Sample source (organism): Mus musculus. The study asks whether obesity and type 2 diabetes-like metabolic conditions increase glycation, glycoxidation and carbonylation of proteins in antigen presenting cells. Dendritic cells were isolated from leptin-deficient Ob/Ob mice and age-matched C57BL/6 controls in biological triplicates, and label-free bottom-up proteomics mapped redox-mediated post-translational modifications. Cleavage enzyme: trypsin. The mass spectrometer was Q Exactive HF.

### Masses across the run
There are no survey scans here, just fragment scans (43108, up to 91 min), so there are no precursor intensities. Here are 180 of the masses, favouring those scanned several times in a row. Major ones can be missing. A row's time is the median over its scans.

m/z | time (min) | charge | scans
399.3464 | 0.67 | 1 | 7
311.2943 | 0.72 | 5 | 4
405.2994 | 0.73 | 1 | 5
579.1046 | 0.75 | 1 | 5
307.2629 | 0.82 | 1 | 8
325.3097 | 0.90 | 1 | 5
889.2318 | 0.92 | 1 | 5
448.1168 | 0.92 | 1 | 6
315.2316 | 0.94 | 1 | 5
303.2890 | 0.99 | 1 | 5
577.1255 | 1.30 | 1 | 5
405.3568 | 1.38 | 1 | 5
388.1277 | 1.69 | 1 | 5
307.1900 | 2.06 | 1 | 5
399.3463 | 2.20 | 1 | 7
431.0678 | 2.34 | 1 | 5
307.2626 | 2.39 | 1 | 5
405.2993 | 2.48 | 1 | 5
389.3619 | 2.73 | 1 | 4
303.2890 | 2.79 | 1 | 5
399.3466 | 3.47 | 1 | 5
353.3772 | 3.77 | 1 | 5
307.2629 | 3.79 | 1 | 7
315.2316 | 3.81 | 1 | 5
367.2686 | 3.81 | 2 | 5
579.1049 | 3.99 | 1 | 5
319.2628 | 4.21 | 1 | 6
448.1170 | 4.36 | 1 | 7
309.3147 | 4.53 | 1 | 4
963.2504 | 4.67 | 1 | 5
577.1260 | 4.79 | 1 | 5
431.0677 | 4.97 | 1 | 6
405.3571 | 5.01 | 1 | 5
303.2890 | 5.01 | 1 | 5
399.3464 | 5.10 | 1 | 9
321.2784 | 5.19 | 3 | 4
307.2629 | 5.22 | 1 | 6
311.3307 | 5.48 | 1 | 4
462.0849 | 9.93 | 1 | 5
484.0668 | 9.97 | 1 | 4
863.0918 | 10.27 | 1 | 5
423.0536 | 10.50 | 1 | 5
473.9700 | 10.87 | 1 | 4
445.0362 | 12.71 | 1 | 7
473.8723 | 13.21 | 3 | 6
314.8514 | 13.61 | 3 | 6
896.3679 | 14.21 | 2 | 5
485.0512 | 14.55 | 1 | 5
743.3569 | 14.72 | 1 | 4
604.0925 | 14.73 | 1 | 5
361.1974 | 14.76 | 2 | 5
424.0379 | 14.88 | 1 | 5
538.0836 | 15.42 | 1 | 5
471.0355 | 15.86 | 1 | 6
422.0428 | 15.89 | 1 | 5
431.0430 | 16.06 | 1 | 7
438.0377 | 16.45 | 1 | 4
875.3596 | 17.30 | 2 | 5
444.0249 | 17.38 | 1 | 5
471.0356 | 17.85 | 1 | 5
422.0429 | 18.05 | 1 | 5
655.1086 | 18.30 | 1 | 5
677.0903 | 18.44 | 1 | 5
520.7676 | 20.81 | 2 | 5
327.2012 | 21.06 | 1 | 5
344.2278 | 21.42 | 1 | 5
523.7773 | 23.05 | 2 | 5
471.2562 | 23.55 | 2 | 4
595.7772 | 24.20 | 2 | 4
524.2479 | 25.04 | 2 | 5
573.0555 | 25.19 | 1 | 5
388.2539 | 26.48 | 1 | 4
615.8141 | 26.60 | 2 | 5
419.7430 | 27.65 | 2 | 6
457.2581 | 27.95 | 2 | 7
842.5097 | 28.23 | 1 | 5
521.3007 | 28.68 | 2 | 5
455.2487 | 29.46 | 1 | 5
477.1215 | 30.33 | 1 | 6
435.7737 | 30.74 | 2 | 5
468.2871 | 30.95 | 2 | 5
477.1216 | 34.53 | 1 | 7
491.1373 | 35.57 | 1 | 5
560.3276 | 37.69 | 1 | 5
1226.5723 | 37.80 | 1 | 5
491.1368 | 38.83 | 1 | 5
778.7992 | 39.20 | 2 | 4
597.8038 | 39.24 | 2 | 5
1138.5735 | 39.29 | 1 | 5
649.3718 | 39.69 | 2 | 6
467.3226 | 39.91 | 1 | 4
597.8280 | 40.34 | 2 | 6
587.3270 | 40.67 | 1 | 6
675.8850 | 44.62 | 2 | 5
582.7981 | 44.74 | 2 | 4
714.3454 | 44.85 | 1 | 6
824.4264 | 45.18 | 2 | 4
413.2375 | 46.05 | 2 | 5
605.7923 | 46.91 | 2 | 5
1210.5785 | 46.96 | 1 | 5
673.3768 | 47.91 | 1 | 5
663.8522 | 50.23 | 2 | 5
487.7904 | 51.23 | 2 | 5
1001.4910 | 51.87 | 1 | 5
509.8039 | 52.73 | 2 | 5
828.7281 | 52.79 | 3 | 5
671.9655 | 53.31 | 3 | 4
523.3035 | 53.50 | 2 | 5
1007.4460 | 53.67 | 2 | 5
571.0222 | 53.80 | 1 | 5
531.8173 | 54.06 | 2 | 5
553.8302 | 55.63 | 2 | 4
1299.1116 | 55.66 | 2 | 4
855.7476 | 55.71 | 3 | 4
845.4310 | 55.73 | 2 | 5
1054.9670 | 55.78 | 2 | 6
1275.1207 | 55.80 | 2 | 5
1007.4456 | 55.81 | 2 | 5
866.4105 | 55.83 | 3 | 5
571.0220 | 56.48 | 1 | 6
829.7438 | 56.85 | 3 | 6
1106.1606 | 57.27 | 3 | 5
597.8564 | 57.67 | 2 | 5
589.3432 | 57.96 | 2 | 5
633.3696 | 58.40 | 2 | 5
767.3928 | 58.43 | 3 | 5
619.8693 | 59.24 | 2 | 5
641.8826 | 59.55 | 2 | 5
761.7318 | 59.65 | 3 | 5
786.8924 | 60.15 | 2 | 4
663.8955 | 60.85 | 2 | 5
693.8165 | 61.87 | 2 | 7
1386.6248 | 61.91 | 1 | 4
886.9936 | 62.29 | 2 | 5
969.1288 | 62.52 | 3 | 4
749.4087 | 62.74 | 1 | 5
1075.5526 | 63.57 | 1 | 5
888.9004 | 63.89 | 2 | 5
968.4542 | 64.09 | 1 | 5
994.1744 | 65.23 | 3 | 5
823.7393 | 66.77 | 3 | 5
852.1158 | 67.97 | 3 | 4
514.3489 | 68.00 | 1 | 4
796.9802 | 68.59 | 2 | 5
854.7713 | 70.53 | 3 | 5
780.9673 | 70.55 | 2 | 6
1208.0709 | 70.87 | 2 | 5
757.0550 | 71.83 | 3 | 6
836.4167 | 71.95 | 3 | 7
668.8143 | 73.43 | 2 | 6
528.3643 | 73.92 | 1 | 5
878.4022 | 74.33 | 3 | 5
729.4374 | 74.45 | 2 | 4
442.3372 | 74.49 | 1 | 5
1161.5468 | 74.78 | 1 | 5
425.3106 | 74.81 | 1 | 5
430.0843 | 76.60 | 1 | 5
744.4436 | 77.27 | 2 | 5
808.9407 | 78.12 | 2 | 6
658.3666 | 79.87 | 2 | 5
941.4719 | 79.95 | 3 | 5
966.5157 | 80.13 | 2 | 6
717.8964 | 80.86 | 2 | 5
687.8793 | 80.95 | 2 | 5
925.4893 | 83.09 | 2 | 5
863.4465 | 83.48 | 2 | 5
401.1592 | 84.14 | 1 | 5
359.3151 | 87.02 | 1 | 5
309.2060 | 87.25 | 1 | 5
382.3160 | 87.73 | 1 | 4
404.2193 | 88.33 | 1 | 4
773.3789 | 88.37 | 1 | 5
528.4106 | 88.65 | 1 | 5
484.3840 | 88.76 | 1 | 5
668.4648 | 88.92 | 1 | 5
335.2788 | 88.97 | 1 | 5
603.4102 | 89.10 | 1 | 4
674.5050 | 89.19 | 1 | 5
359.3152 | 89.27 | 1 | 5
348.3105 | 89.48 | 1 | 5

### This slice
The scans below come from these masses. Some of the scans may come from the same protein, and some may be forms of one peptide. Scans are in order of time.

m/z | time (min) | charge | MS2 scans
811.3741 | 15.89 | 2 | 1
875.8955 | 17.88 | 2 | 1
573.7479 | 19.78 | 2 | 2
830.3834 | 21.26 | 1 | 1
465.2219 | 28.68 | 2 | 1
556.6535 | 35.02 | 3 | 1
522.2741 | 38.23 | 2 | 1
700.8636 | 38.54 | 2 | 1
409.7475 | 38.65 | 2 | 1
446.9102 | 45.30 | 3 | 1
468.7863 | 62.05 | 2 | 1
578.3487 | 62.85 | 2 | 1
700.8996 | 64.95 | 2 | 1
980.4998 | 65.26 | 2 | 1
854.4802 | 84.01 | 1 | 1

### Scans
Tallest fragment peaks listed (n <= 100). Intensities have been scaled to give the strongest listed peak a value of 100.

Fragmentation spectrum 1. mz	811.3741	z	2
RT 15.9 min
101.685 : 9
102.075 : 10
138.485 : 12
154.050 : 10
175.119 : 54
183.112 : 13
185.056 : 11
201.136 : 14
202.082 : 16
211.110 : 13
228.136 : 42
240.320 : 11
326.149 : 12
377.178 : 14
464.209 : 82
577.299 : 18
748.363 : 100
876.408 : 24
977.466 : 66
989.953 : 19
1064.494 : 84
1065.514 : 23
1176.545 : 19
Explained peaks: 175.119 (y1+) | 377.178 (y3+) | 464.209 (y4+) | 577.299 (y5+) | 748.363 (y7+) | 876.408 (y8+) | 977.466 (y9+) | 1064.494 (y10+) | 228.136 (b2+) | 211.110 (b2-NH3+) | 202.082 (internal NS)
Peptide call: INSDQSTQGNISSDR (0.99)
From: Sister chromatid cohesion protein PDS5 homolog A (Pds5a, Q6A026)

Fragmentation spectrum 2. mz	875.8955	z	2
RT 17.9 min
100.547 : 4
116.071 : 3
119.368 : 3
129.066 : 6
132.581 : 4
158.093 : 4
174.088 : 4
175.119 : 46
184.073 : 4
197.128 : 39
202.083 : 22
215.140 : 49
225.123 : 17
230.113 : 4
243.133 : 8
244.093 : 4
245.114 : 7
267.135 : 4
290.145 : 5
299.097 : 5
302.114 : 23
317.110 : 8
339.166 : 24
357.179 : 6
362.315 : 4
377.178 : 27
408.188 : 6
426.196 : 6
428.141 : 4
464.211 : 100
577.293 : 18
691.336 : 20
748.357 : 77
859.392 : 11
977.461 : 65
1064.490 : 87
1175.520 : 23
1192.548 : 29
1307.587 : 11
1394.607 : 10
Against scan 1, this peptide measures about 129.04 Da heavier. Shared peaks include that scan's y1+, y3+, y4+, y5+, y7+, y9+ and y10+. Shifted by that mass: scan 1's b2+ to 357.179 (b3+ here).
Explained peaks: 175.119 (y1+) | 290.145 (y2+) | 377.178 (y3+) | 464.211 (y4+) | 577.293 (y5+) | 691.336 (y6+) | 748.357 (y7+) | 977.461 (y9+) | 1064.490 (y10+) | 1192.548 (y11+) | 1307.587 (y12+) | 1394.607 (y13+) | 243.133 (b2+) | 357.179 (b3+) | 158.093 (y1-NH3+) | 859.392 (y8-NH3+) | 1175.520 (y11-NH3+) | 225.123 (b2-H2O+) | 339.166 (b3-H2O+) | 426.196 (b4-H2O+) | 215.140 (a2+) | 174.088 (internal NS-CO) | 184.073 (internal NS-H2O) | 202.083 (internal NS) | 230.113 (internal TQ) | 244.093 (internal DQ) | 299.097 (internal NSD-H2O) | 317.110 (internal NSD)
Peptide call: EINSDQSTQGNISSDR (0.99)
From: Sister chromatid cohesion protein PDS5 homolog A (Pds5a, Q6A026)

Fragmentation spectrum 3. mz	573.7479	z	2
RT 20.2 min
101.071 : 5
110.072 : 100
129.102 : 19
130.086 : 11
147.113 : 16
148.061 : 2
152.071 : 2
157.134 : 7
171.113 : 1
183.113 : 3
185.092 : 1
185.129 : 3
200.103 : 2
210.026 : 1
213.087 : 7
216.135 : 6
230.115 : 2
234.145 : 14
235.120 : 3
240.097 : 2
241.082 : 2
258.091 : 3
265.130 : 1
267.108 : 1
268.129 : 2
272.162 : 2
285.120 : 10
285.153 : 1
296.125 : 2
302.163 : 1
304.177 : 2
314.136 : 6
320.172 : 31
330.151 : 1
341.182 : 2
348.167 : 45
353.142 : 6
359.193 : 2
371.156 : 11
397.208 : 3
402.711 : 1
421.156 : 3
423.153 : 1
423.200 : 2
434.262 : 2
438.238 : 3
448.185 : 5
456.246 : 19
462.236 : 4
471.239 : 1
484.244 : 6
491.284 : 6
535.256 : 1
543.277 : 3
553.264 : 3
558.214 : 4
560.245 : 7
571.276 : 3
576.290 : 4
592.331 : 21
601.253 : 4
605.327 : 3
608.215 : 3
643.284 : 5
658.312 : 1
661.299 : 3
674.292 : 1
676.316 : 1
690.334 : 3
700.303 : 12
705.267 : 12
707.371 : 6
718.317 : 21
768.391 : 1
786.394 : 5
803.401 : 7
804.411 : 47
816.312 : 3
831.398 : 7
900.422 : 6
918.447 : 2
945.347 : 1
Explained peaks: 148.061 (y1+) | 285.120 (y2+) | 448.185 (y3+) | 608.215 (y4+) | 705.267 (y5+) | 185.129 (b2+) | 267.108 (y2-H2O+) | 945.347 (y7-NH3+) | 157.134 (a2+) | 421.156 (internal PC[Carbamidomethyl]Y) | 558.214 (internal PC[Carbamidomethyl]YH) | 101.071 (immonium Q) | 110.072 (immonium H)
Peptide call: LAQEPC[Carbamidomethyl]YHE (0.85)
From: Sister chromatid cohesion protein PDS5 homolog A (Pds5a, Q6A026) (or a close relative)

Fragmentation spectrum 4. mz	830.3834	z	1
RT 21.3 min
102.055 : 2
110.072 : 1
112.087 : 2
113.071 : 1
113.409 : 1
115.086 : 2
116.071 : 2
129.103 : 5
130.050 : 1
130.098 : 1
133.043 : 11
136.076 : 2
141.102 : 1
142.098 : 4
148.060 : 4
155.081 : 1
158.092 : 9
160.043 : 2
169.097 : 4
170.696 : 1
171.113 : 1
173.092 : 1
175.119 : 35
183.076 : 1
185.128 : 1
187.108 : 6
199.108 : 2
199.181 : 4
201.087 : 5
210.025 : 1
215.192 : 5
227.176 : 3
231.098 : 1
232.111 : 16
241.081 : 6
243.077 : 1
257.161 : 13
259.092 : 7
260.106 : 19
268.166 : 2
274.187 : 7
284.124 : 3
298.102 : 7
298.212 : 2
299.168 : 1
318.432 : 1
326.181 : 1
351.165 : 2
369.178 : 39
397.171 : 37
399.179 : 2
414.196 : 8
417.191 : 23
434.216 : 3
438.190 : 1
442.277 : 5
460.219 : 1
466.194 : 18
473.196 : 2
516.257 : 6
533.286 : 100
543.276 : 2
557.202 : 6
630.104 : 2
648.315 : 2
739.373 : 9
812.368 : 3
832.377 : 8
Explained peaks: 175.119 (y1+) | 274.187 (y2+) | 434.216 (y3+) | 533.286 (y4+) | 648.315 (y5+) | 183.076 (b2+) | 298.102 (b3+) | 397.171 (b4+) | 557.202 (b5+) | 516.257 (y4-NH3+) | 155.081 (a2+) | 369.178 (a4+) | 812.368 (precursor-H2O+) | 232.111 (internal VC[Carbamidomethyl]-CO) | 260.106 (internal VC[Carbamidomethyl]) | 112.087 (immonium R-NH3) | 133.043 (immonium C(cam))
Peptide call: [Gln->pyro-Glu]-QADVC[Carbamidomethyl]VR (0.99)
From: Sister chromatid cohesion protein PDS5 homolog A (Pds5a, Q6A026)

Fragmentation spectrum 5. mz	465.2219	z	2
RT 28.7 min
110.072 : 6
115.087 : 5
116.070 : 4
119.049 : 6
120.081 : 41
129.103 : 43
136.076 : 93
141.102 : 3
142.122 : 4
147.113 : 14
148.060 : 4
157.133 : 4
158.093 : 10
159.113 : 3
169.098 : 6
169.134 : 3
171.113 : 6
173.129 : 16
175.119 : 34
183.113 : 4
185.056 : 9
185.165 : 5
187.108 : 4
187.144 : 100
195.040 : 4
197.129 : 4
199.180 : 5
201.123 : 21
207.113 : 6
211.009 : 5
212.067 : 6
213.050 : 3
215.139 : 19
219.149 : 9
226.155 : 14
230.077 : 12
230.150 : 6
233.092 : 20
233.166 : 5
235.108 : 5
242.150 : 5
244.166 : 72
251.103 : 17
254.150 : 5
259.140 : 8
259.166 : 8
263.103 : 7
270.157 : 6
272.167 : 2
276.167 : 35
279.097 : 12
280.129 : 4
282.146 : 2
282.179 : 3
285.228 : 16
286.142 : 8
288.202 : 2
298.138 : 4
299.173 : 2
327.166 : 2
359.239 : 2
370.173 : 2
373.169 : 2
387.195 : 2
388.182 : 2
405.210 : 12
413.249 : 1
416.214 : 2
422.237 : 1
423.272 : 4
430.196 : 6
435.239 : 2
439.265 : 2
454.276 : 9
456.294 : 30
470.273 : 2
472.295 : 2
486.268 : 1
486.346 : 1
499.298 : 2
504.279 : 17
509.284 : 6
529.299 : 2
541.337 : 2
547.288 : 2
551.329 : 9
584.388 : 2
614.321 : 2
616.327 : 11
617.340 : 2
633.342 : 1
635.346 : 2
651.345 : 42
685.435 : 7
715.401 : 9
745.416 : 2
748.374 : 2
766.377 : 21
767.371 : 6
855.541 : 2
Explained peaks: 175.119 (y1+) | 276.167 (y2+) | 405.210 (y3+) | 504.279 (y4+) | 651.345 (y5+) | 766.377 (y6+) | 279.097 (b2+) | 158.093 (y1-NH3+) | 259.140 (y2-NH3+) | 387.195 (y3-H2O+) | 388.182 (y3-NH3+) | 486.268 (y4-H2O+) | 633.342 (y5-H2O+) | 251.103 (a2+) | 120.081 (immonium F) | 136.076 (immonium Y)
Peptide call: YDFVETR (0.99)
From: Puromycin-sensitive aminopeptidase (Npepps, Q11011)

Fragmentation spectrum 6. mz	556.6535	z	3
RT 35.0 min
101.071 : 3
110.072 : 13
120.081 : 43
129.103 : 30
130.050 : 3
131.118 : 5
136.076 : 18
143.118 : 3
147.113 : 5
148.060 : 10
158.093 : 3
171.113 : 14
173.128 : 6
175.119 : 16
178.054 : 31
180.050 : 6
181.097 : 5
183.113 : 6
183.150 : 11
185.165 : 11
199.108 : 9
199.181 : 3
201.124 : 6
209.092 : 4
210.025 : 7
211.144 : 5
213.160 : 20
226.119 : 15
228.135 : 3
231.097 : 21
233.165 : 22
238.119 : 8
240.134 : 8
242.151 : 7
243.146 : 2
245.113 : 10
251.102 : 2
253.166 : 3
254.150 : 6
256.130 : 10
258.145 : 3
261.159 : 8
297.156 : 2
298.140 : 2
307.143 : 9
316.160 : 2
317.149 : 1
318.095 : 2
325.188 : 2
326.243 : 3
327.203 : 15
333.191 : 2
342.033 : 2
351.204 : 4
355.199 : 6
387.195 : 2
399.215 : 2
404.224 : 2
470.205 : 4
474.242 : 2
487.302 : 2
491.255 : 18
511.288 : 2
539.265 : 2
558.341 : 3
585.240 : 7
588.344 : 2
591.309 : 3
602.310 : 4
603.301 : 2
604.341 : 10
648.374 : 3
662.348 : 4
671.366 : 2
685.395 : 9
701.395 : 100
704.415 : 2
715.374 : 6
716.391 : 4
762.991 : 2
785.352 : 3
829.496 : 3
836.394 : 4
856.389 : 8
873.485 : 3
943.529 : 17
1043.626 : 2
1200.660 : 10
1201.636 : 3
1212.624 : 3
Explained peaks: 175.119 (y1+) | 333.191 (y3+) | 404.224 (y4+) | 491.255 (y5+) | 604.341 (y6+) | 701.395 (y7+) | 351.204 (y7++) | 829.496 (y8+) | 943.529 (y9+) | 1200.660 (y12+) | 199.108 (b2+) | 256.130 (b3+) | 355.199 (b4+) | 158.093 (y1-NH3+) | 316.160 (y3-NH3+) | 387.195 (y4-NH3+) | 648.374 (y13-H2O++) | 181.097 (b2-H2O+) | 238.119 (b3-H2O+) | 171.113 (a2+) | 228.135 (a3+) | 327.203 (a4+) | 240.134 (internal TGV-H2O) | 258.145 (internal TGV)
Peptide call: PTGVLGTVNKPLSATGR (0.99)
From: Sister chromatid cohesion protein PDS5 homolog A (Pds5a, Q6A026)

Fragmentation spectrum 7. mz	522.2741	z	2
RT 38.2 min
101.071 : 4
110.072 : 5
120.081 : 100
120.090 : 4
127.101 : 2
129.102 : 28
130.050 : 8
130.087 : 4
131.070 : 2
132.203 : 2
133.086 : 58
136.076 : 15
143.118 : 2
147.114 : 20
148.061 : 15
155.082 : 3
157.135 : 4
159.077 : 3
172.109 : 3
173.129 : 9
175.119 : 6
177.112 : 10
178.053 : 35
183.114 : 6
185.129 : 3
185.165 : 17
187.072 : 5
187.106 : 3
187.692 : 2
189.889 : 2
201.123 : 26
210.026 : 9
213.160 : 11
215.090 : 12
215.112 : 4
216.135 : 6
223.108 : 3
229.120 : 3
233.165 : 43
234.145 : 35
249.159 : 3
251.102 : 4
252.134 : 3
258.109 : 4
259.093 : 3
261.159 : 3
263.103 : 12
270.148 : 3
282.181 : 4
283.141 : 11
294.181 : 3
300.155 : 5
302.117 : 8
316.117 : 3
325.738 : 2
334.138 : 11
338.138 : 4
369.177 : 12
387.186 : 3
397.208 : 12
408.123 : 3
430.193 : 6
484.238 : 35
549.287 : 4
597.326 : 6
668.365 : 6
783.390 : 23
Explained peaks: 147.114 (y1+) | 234.145 (y2+) | 397.208 (y3+) | 484.238 (y4+) | 597.326 (y5+) | 668.365 (y6+) | 783.390 (y7+) | 261.159 (b2+) | 129.102 (y1-H2O+) | 130.087 (y1-NH3+) | 216.135 (y2-H2O+) | 233.165 (a2+) | 157.135 (internal AI-CO) | 159.077 (internal DA-CO) | 173.129 (internal IS-CO) | 183.114 (internal IS-H2O) | 185.129 (internal AI) | 187.072 (internal DA) | 201.123 (internal IS) | 223.108 (internal SY-CO) | 251.102 (internal SY) | 263.103 (internal FD) | 300.155 (internal DAI) | 334.138 (internal FDA) | 338.138 (internal SYS) | 387.186 (internal DAIS) | 120.081 (immonium F) | 136.076 (immonium Y)
Peptide call: IFDAISYSK (0.99)
From: Puromycin-sensitive aminopeptidase (Npepps, Q11011)

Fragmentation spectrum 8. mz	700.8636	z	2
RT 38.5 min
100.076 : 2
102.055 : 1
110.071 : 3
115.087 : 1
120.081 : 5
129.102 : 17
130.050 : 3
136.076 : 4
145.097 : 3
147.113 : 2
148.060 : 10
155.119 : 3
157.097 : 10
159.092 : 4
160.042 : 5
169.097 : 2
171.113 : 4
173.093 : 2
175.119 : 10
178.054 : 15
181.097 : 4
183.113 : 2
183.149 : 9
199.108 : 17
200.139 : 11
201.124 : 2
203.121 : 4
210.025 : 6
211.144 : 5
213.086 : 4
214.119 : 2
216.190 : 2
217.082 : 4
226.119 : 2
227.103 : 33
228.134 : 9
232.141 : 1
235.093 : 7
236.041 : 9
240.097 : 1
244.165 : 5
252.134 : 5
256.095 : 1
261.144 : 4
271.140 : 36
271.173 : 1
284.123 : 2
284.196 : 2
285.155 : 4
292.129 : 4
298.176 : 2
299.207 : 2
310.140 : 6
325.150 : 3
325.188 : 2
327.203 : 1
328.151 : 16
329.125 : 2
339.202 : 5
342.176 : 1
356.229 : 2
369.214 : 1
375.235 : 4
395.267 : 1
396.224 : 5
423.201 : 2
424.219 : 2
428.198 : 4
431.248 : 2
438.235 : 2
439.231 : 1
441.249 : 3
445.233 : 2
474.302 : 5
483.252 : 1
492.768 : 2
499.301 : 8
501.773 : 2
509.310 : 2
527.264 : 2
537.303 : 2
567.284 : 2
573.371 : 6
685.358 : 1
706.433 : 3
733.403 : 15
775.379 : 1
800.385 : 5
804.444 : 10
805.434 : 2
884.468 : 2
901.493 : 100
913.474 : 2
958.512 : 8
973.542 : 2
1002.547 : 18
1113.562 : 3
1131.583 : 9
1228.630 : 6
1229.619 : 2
Explained peaks: 175.119 (y1+) | 375.235 (y3+) | 474.302 (y4+) | 573.371 (y5+) | 733.403 (y6+) | 804.444 (y7+) | 901.493 (y8+) | 1002.547 (y9+) | 501.773 (y9++) | 1131.583 (y10+) | 1228.630 (y11+) | 173.093 (b2+) | 271.173 (y2-NH3+) | 884.468 (y8-NH3+) | 492.768 (y9-H2O++) | 1113.562 (y10-H2O+) | 252.134 (b3-H2O+) | 145.097 (a2+) | 310.140 (internal TPE-H2O) | 328.151 (internal TPE) | 329.125 (internal PAC[Carbamidomethyl]) | 428.198 (internal PAC[Carbamidomethyl]V) | 527.264 (internal PAC[Carbamidomethyl]VV) | 102.055 (immonium E)
Peptide call: ATPETPAC[Carbamidomethyl]VVSLR (0.99)
From: ATP-dependent 6-phosphofructokinase, platelet type (Pfkp, Q9WUA3)

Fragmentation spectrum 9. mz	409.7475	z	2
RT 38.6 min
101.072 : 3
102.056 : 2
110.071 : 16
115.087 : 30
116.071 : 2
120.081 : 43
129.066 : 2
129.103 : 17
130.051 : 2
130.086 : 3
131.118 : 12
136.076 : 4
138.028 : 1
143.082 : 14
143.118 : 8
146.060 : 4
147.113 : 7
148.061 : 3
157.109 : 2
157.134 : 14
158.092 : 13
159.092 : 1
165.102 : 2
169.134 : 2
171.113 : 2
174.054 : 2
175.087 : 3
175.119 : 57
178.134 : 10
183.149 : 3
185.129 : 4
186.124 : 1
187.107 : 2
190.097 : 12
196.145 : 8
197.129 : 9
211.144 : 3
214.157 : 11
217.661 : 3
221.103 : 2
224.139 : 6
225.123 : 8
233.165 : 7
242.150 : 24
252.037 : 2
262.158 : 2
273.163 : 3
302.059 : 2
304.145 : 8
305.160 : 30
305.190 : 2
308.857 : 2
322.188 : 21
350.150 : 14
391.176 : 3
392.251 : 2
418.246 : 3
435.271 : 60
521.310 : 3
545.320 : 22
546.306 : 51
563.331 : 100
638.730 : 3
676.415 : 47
Explained peaks: 175.119 (y1+) | 322.188 (y2+) | 435.271 (y3+) | 563.331 (y4+) | 676.415 (y5+) | 143.082 (b2+) | 157.109 (y1-H2O+) | 158.092 (y1-NH3+) | 305.160 (y2-NH3+) | 418.246 (y3-NH3+) | 545.320 (y4-H2O+) | 546.306 (y4-NH3+) | 115.087 (a2+) | 157.134 (internal AI-CO) | 185.129 (internal AI) | 214.157 (internal IQ-CO) | 242.150 (internal IQ) | 101.072 (immonium Q) | 120.081 (immonium F)
Peptide call: AAIQIFR (0.99)
From: Sister chromatid cohesion protein PDS5 homolog A (Pds5a, Q6A026)

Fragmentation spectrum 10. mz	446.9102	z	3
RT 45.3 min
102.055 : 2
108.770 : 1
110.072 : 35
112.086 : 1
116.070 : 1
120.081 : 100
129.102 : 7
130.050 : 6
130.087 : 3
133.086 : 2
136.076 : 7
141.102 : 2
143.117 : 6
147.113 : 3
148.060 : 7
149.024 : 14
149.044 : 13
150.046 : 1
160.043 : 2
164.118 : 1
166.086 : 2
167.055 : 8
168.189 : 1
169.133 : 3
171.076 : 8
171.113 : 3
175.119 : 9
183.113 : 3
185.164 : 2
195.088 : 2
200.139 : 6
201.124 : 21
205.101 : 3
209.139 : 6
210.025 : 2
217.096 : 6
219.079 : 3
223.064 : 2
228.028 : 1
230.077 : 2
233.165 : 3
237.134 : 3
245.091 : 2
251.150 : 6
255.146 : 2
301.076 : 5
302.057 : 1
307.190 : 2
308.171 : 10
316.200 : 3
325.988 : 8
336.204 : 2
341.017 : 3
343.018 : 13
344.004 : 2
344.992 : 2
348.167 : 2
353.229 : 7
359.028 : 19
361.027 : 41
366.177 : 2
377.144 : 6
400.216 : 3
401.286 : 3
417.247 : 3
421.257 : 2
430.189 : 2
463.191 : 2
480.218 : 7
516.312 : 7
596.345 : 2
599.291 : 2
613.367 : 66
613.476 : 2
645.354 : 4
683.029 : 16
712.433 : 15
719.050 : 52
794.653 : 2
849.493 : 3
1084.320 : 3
Explained peaks: 148.060 (y1+) | 417.247 (y3+) | 516.312 (y4+) | 613.367 (y5+) | 307.190 (y5++) | 712.433 (y6+) | 849.493 (y7+) | 377.144 (b3+) | 130.050 (y1-H2O+) | 400.216 (y3-NH3+) | 245.091 (b2-NH3+) | 353.229 (internal PVR) | 366.177 (internal DIH) | 480.218 (internal NDIH) | 102.055 (immonium E) | 110.072 (immonium H) | 112.086 (immonium R-NH3) | 120.081 (immonium F)
Peptide call: FNDIHVPVRLE (0.99)
From: Sister chromatid cohesion protein PDS5 homolog A (Pds5a, Q6A026)

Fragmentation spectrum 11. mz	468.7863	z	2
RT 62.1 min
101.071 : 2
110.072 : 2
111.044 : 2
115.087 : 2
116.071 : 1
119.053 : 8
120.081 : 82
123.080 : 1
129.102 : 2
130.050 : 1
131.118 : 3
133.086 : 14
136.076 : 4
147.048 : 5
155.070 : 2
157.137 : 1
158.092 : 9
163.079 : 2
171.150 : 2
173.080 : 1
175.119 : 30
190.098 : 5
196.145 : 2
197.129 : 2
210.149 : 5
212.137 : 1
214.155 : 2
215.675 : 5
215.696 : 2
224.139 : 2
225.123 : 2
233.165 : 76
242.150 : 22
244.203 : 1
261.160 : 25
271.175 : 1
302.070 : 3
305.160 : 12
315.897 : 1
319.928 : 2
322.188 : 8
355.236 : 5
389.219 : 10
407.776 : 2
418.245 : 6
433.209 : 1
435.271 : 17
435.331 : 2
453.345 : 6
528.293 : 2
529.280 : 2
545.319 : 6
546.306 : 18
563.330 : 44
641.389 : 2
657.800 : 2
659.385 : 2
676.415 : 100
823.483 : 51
Explained peaks: 175.119 (y1+) | 322.188 (y2+) | 435.271 (y3+) | 563.330 (y4+) | 676.415 (y5+) | 823.483 (y6+) | 261.160 (b2+) | 158.092 (y1-NH3+) | 305.160 (y2-NH3+) | 418.245 (y3-NH3+) | 545.319 (y4-H2O+) | 546.306 (y4-NH3+) | 659.385 (y5-NH3+) | 233.165 (a2+) | 214.155 (internal IQ-CO) | 242.150 (internal IQ) | 355.236 (internal IQL) | 389.219 (internal FIQ) | 101.071 (immonium Q) | 120.081 (immonium F)
Peptide call: IFIQLFR (0.99)
From: Sister chromatid cohesion protein PDS5 homolog A (Pds5a, Q6A026)

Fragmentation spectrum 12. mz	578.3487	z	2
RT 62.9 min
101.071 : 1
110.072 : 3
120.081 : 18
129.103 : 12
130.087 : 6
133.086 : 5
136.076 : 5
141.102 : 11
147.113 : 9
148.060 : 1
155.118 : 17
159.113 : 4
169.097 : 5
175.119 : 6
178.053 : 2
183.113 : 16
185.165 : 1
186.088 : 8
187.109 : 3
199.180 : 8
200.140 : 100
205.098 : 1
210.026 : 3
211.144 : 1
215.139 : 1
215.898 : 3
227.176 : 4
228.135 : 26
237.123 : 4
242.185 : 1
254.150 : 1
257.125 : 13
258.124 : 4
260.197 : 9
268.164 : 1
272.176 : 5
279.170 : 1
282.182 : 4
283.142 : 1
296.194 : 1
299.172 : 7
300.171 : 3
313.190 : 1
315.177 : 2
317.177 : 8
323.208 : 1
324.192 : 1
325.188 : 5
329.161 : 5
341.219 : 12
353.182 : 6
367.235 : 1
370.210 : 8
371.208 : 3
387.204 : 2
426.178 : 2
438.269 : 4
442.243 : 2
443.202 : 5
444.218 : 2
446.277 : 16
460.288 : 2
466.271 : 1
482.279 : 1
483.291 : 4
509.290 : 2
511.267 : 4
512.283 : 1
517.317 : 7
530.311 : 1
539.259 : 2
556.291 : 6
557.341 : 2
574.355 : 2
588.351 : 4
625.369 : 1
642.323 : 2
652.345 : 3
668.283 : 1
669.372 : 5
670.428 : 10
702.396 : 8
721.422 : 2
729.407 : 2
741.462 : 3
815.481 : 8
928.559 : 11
Explained peaks: 147.113 (y1+) | 260.197 (y2+) | 446.277 (y3+) | 517.317 (y4+) | 588.351 (y5+) | 702.396 (y6+) | 815.481 (y7+) | 928.559 (y8+) | 228.135 (b2+) | 341.219 (b3+) | 129.103 (y1-H2O+) | 130.087 (y1-NH3+) | 242.185 (y2-H2O+) | 323.208 (b3-H2O+) | 324.192 (b3-NH3+) | 200.140 (a2+) | 186.088 (internal NA) | 199.180 (internal IL-CO) | 227.176 (internal IL) | 257.125 (internal NAA) | 258.124 (internal AW) | 272.176 (internal WL-CO) | 299.172 (internal LNA) | 300.171 (internal WL) | 329.161 (internal AAW) | 370.210 (internal LNAA) | 371.208 (internal AWL) | 442.243 (internal AAWL) | 443.202 (internal NAAW)
Peptide call: NILLNAAWLK (0.99)
From: Puromycin-sensitive aminopeptidase (Npepps, Q11011)

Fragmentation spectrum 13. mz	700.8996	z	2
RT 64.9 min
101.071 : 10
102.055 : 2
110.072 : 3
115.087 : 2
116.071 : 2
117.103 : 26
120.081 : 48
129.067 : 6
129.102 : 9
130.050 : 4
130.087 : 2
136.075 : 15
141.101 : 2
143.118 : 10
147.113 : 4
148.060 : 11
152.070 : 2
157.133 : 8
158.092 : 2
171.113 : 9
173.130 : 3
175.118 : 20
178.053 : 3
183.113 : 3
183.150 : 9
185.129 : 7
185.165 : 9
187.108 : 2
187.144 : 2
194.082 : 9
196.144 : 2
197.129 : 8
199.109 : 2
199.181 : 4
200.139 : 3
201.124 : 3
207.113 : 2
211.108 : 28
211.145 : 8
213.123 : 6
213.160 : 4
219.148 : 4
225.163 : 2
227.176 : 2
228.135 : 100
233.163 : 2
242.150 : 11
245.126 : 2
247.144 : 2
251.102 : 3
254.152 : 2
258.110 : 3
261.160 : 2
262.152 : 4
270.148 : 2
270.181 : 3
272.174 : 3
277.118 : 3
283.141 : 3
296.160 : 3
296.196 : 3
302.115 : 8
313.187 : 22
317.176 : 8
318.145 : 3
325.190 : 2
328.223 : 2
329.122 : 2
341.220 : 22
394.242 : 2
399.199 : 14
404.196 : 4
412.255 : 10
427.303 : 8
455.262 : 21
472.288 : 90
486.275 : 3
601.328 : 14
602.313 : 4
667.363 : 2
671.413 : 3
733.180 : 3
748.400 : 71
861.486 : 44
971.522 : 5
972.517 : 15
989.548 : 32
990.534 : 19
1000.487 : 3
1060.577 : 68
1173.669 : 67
Explained peaks: 175.118 (y1+) | 262.152 (y2+) | 472.288 (y4+) | 601.328 (y5+) | 748.400 (y6+) | 861.486 (y7+) | 989.548 (y8+) | 1060.577 (y9+) | 1173.669 (y10+) | 228.135 (b2+) | 341.220 (b3+) | 412.255 (b4+) | 158.092 (y1-NH3+) | 245.126 (y2-NH3+) | 455.262 (y4-NH3+) | 971.522 (y8-H2O+) | 972.517 (y8-NH3+) | 486.275 (y8-H2O++) | 211.108 (b2-NH3+) | 394.242 (b4-H2O+) | 200.139 (a2+) | 157.133 (internal LA-CO) | 173.130 (internal LS-CO) | 183.113 (internal LS-H2O) | 183.150 (internal PL-CO) | 185.129 (internal LA) | 201.124 (internal LS) | 211.145 (internal PL) | 233.163 (internal IF-CO) | 242.150 (internal QL) | 261.160 (internal IF) | 277.118 (internal FE) | 313.187 (internal QLA) | 101.071 (immonium Q) | 102.055 (immonium E) | 120.081 (immonium F)
Peptide call: VQLAQIFEPLSR (0.99)
From: Sister chromatid cohesion protein PDS5 homolog A (Pds5a, Q6A026)

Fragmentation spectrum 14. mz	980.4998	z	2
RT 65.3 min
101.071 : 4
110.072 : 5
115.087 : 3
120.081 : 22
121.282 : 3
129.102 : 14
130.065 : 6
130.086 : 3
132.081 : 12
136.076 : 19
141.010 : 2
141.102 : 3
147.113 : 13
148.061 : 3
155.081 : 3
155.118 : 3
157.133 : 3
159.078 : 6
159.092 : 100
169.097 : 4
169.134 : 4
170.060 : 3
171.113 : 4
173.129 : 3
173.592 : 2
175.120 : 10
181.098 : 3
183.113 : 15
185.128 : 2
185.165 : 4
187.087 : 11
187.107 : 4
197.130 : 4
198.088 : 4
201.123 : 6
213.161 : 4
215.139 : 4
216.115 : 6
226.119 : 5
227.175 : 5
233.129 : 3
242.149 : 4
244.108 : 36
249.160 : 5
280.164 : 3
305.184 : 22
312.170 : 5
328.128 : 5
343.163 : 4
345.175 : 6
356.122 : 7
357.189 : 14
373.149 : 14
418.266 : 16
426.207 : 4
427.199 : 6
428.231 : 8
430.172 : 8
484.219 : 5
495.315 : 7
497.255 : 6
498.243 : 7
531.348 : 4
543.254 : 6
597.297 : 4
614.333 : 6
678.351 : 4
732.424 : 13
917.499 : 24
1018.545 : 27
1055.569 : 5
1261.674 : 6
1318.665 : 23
Explained peaks: 147.113 (y1+) | 305.184 (y3+) | 418.266 (y4+) | 531.348 (y5+) | 732.424 (y8+) | 917.499 (y10+) | 1018.545 (y11+) | 1261.674 (y13+) | 1318.665 (y14+) | 171.113 (b2+) | 357.189 (b3+) | 428.231 (b4+) | 543.254 (b5+) | 129.102 (y1-H2O+) | 130.086 (y1-NH3+) | 159.078 (internal TG) | 173.129 (internal SI-CO) | 183.113 (internal SI-H2O) | 201.123 (internal SI) | 216.115 (internal GW-CO) | 227.175 (internal IL) | 244.108 (internal GW) | 343.163 (internal ADVG) | 373.149 (internal WAD) | 430.172 (internal GWAD) | 101.071 (immonium Q) | 159.092 (immonium W)
Peptide call: IGWADVGGWTGQGGSILGTK (0.99)
From: ATP-dependent 6-phosphofructokinase, platelet type (Pfkp, Q9WUA3)

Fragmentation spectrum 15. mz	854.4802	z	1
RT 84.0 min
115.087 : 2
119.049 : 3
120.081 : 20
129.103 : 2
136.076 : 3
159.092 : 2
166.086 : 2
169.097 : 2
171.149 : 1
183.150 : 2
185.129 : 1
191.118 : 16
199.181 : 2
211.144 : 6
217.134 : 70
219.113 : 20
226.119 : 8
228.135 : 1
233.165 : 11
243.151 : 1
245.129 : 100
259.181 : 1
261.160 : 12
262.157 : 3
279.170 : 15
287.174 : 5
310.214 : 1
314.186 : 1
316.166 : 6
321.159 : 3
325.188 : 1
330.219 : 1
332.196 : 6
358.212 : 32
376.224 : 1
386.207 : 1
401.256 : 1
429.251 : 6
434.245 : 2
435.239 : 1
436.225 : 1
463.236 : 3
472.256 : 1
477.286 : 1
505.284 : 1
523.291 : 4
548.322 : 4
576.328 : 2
Explained peaks: 166.086 (y1+) | 279.170 (y2+) | 523.291 (y4+) | 219.113 (b2+) | 332.196 (b3+) | 429.251 (b4+) | 261.160 (y2-H2O+) | 505.284 (y4-H2O+) | 191.118 (a2+) | 401.256 (a4+) | 358.212 (internal FLP) | 120.081 (immonium F)
Peptide call: AFLPFLF (0.99)
From: Polyprenal reductase (Srd5a3, Q9WUP4)

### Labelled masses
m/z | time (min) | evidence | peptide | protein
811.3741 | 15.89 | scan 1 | INSDQSTQGNISSDR | Pds5a
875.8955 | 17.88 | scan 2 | EINSDQSTQGNISSDR | Pds5a
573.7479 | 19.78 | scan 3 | LAQEPC[Carbamidomethyl]YHE | Pds5a (or a close relative)
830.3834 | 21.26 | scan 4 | [Gln->pyro-Glu]-QADVC[Carbamidomethyl]VR | Pds5a
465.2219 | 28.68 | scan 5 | YDFVETR | Npepps
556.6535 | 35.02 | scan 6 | PTGVLGTVNKPLSATGR | Pds5a
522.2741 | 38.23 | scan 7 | IFDAISYSK | Npepps
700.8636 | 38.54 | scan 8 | ATPETPAC[Carbamidomethyl]VVSLR | Pfkp
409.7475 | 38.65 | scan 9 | AAIQIFR | Pds5a
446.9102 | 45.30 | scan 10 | FNDIHVPVRLE | Pds5a
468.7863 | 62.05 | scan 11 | IFIQLFR | Pds5a
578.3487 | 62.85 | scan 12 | NILLNAAWLK | Npepps
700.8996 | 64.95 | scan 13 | VQLAQIFEPLSR | Pds5a
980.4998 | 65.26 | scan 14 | IGWADVGGWTGQGGSILGTK | Pfkp
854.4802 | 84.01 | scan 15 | AFLPFLF | Srd5a3

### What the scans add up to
- Scans 1, 2, 3, 4, 6, 9, 10, 11 and 13: 9 peptides of Sister chromatid cohesion protein PDS5 homolog A (Pds5a, Q6A026). These scans cover residues 162-168, 331-341, 584-590, 696-702, 751-762, 898-906, 1136-1152 and 1219-1234 of its 1332 residues. 1 of the peptides could also come from a close relative.
- Scans 5, 7 and 12: 3 peptides of Puromycin-sensitive aminopeptidase (Npepps, Q11011). These scans cover residues 254-260, 433-441 and 891-900 of its 920 residues.
- Scans 8 and 14: 2 peptides of ATP-dependent 6-phosphofructokinase, platelet type (Pfkp, Q9WUA3). These scans cover residues 335-347 and 460-479 of its 784 residues.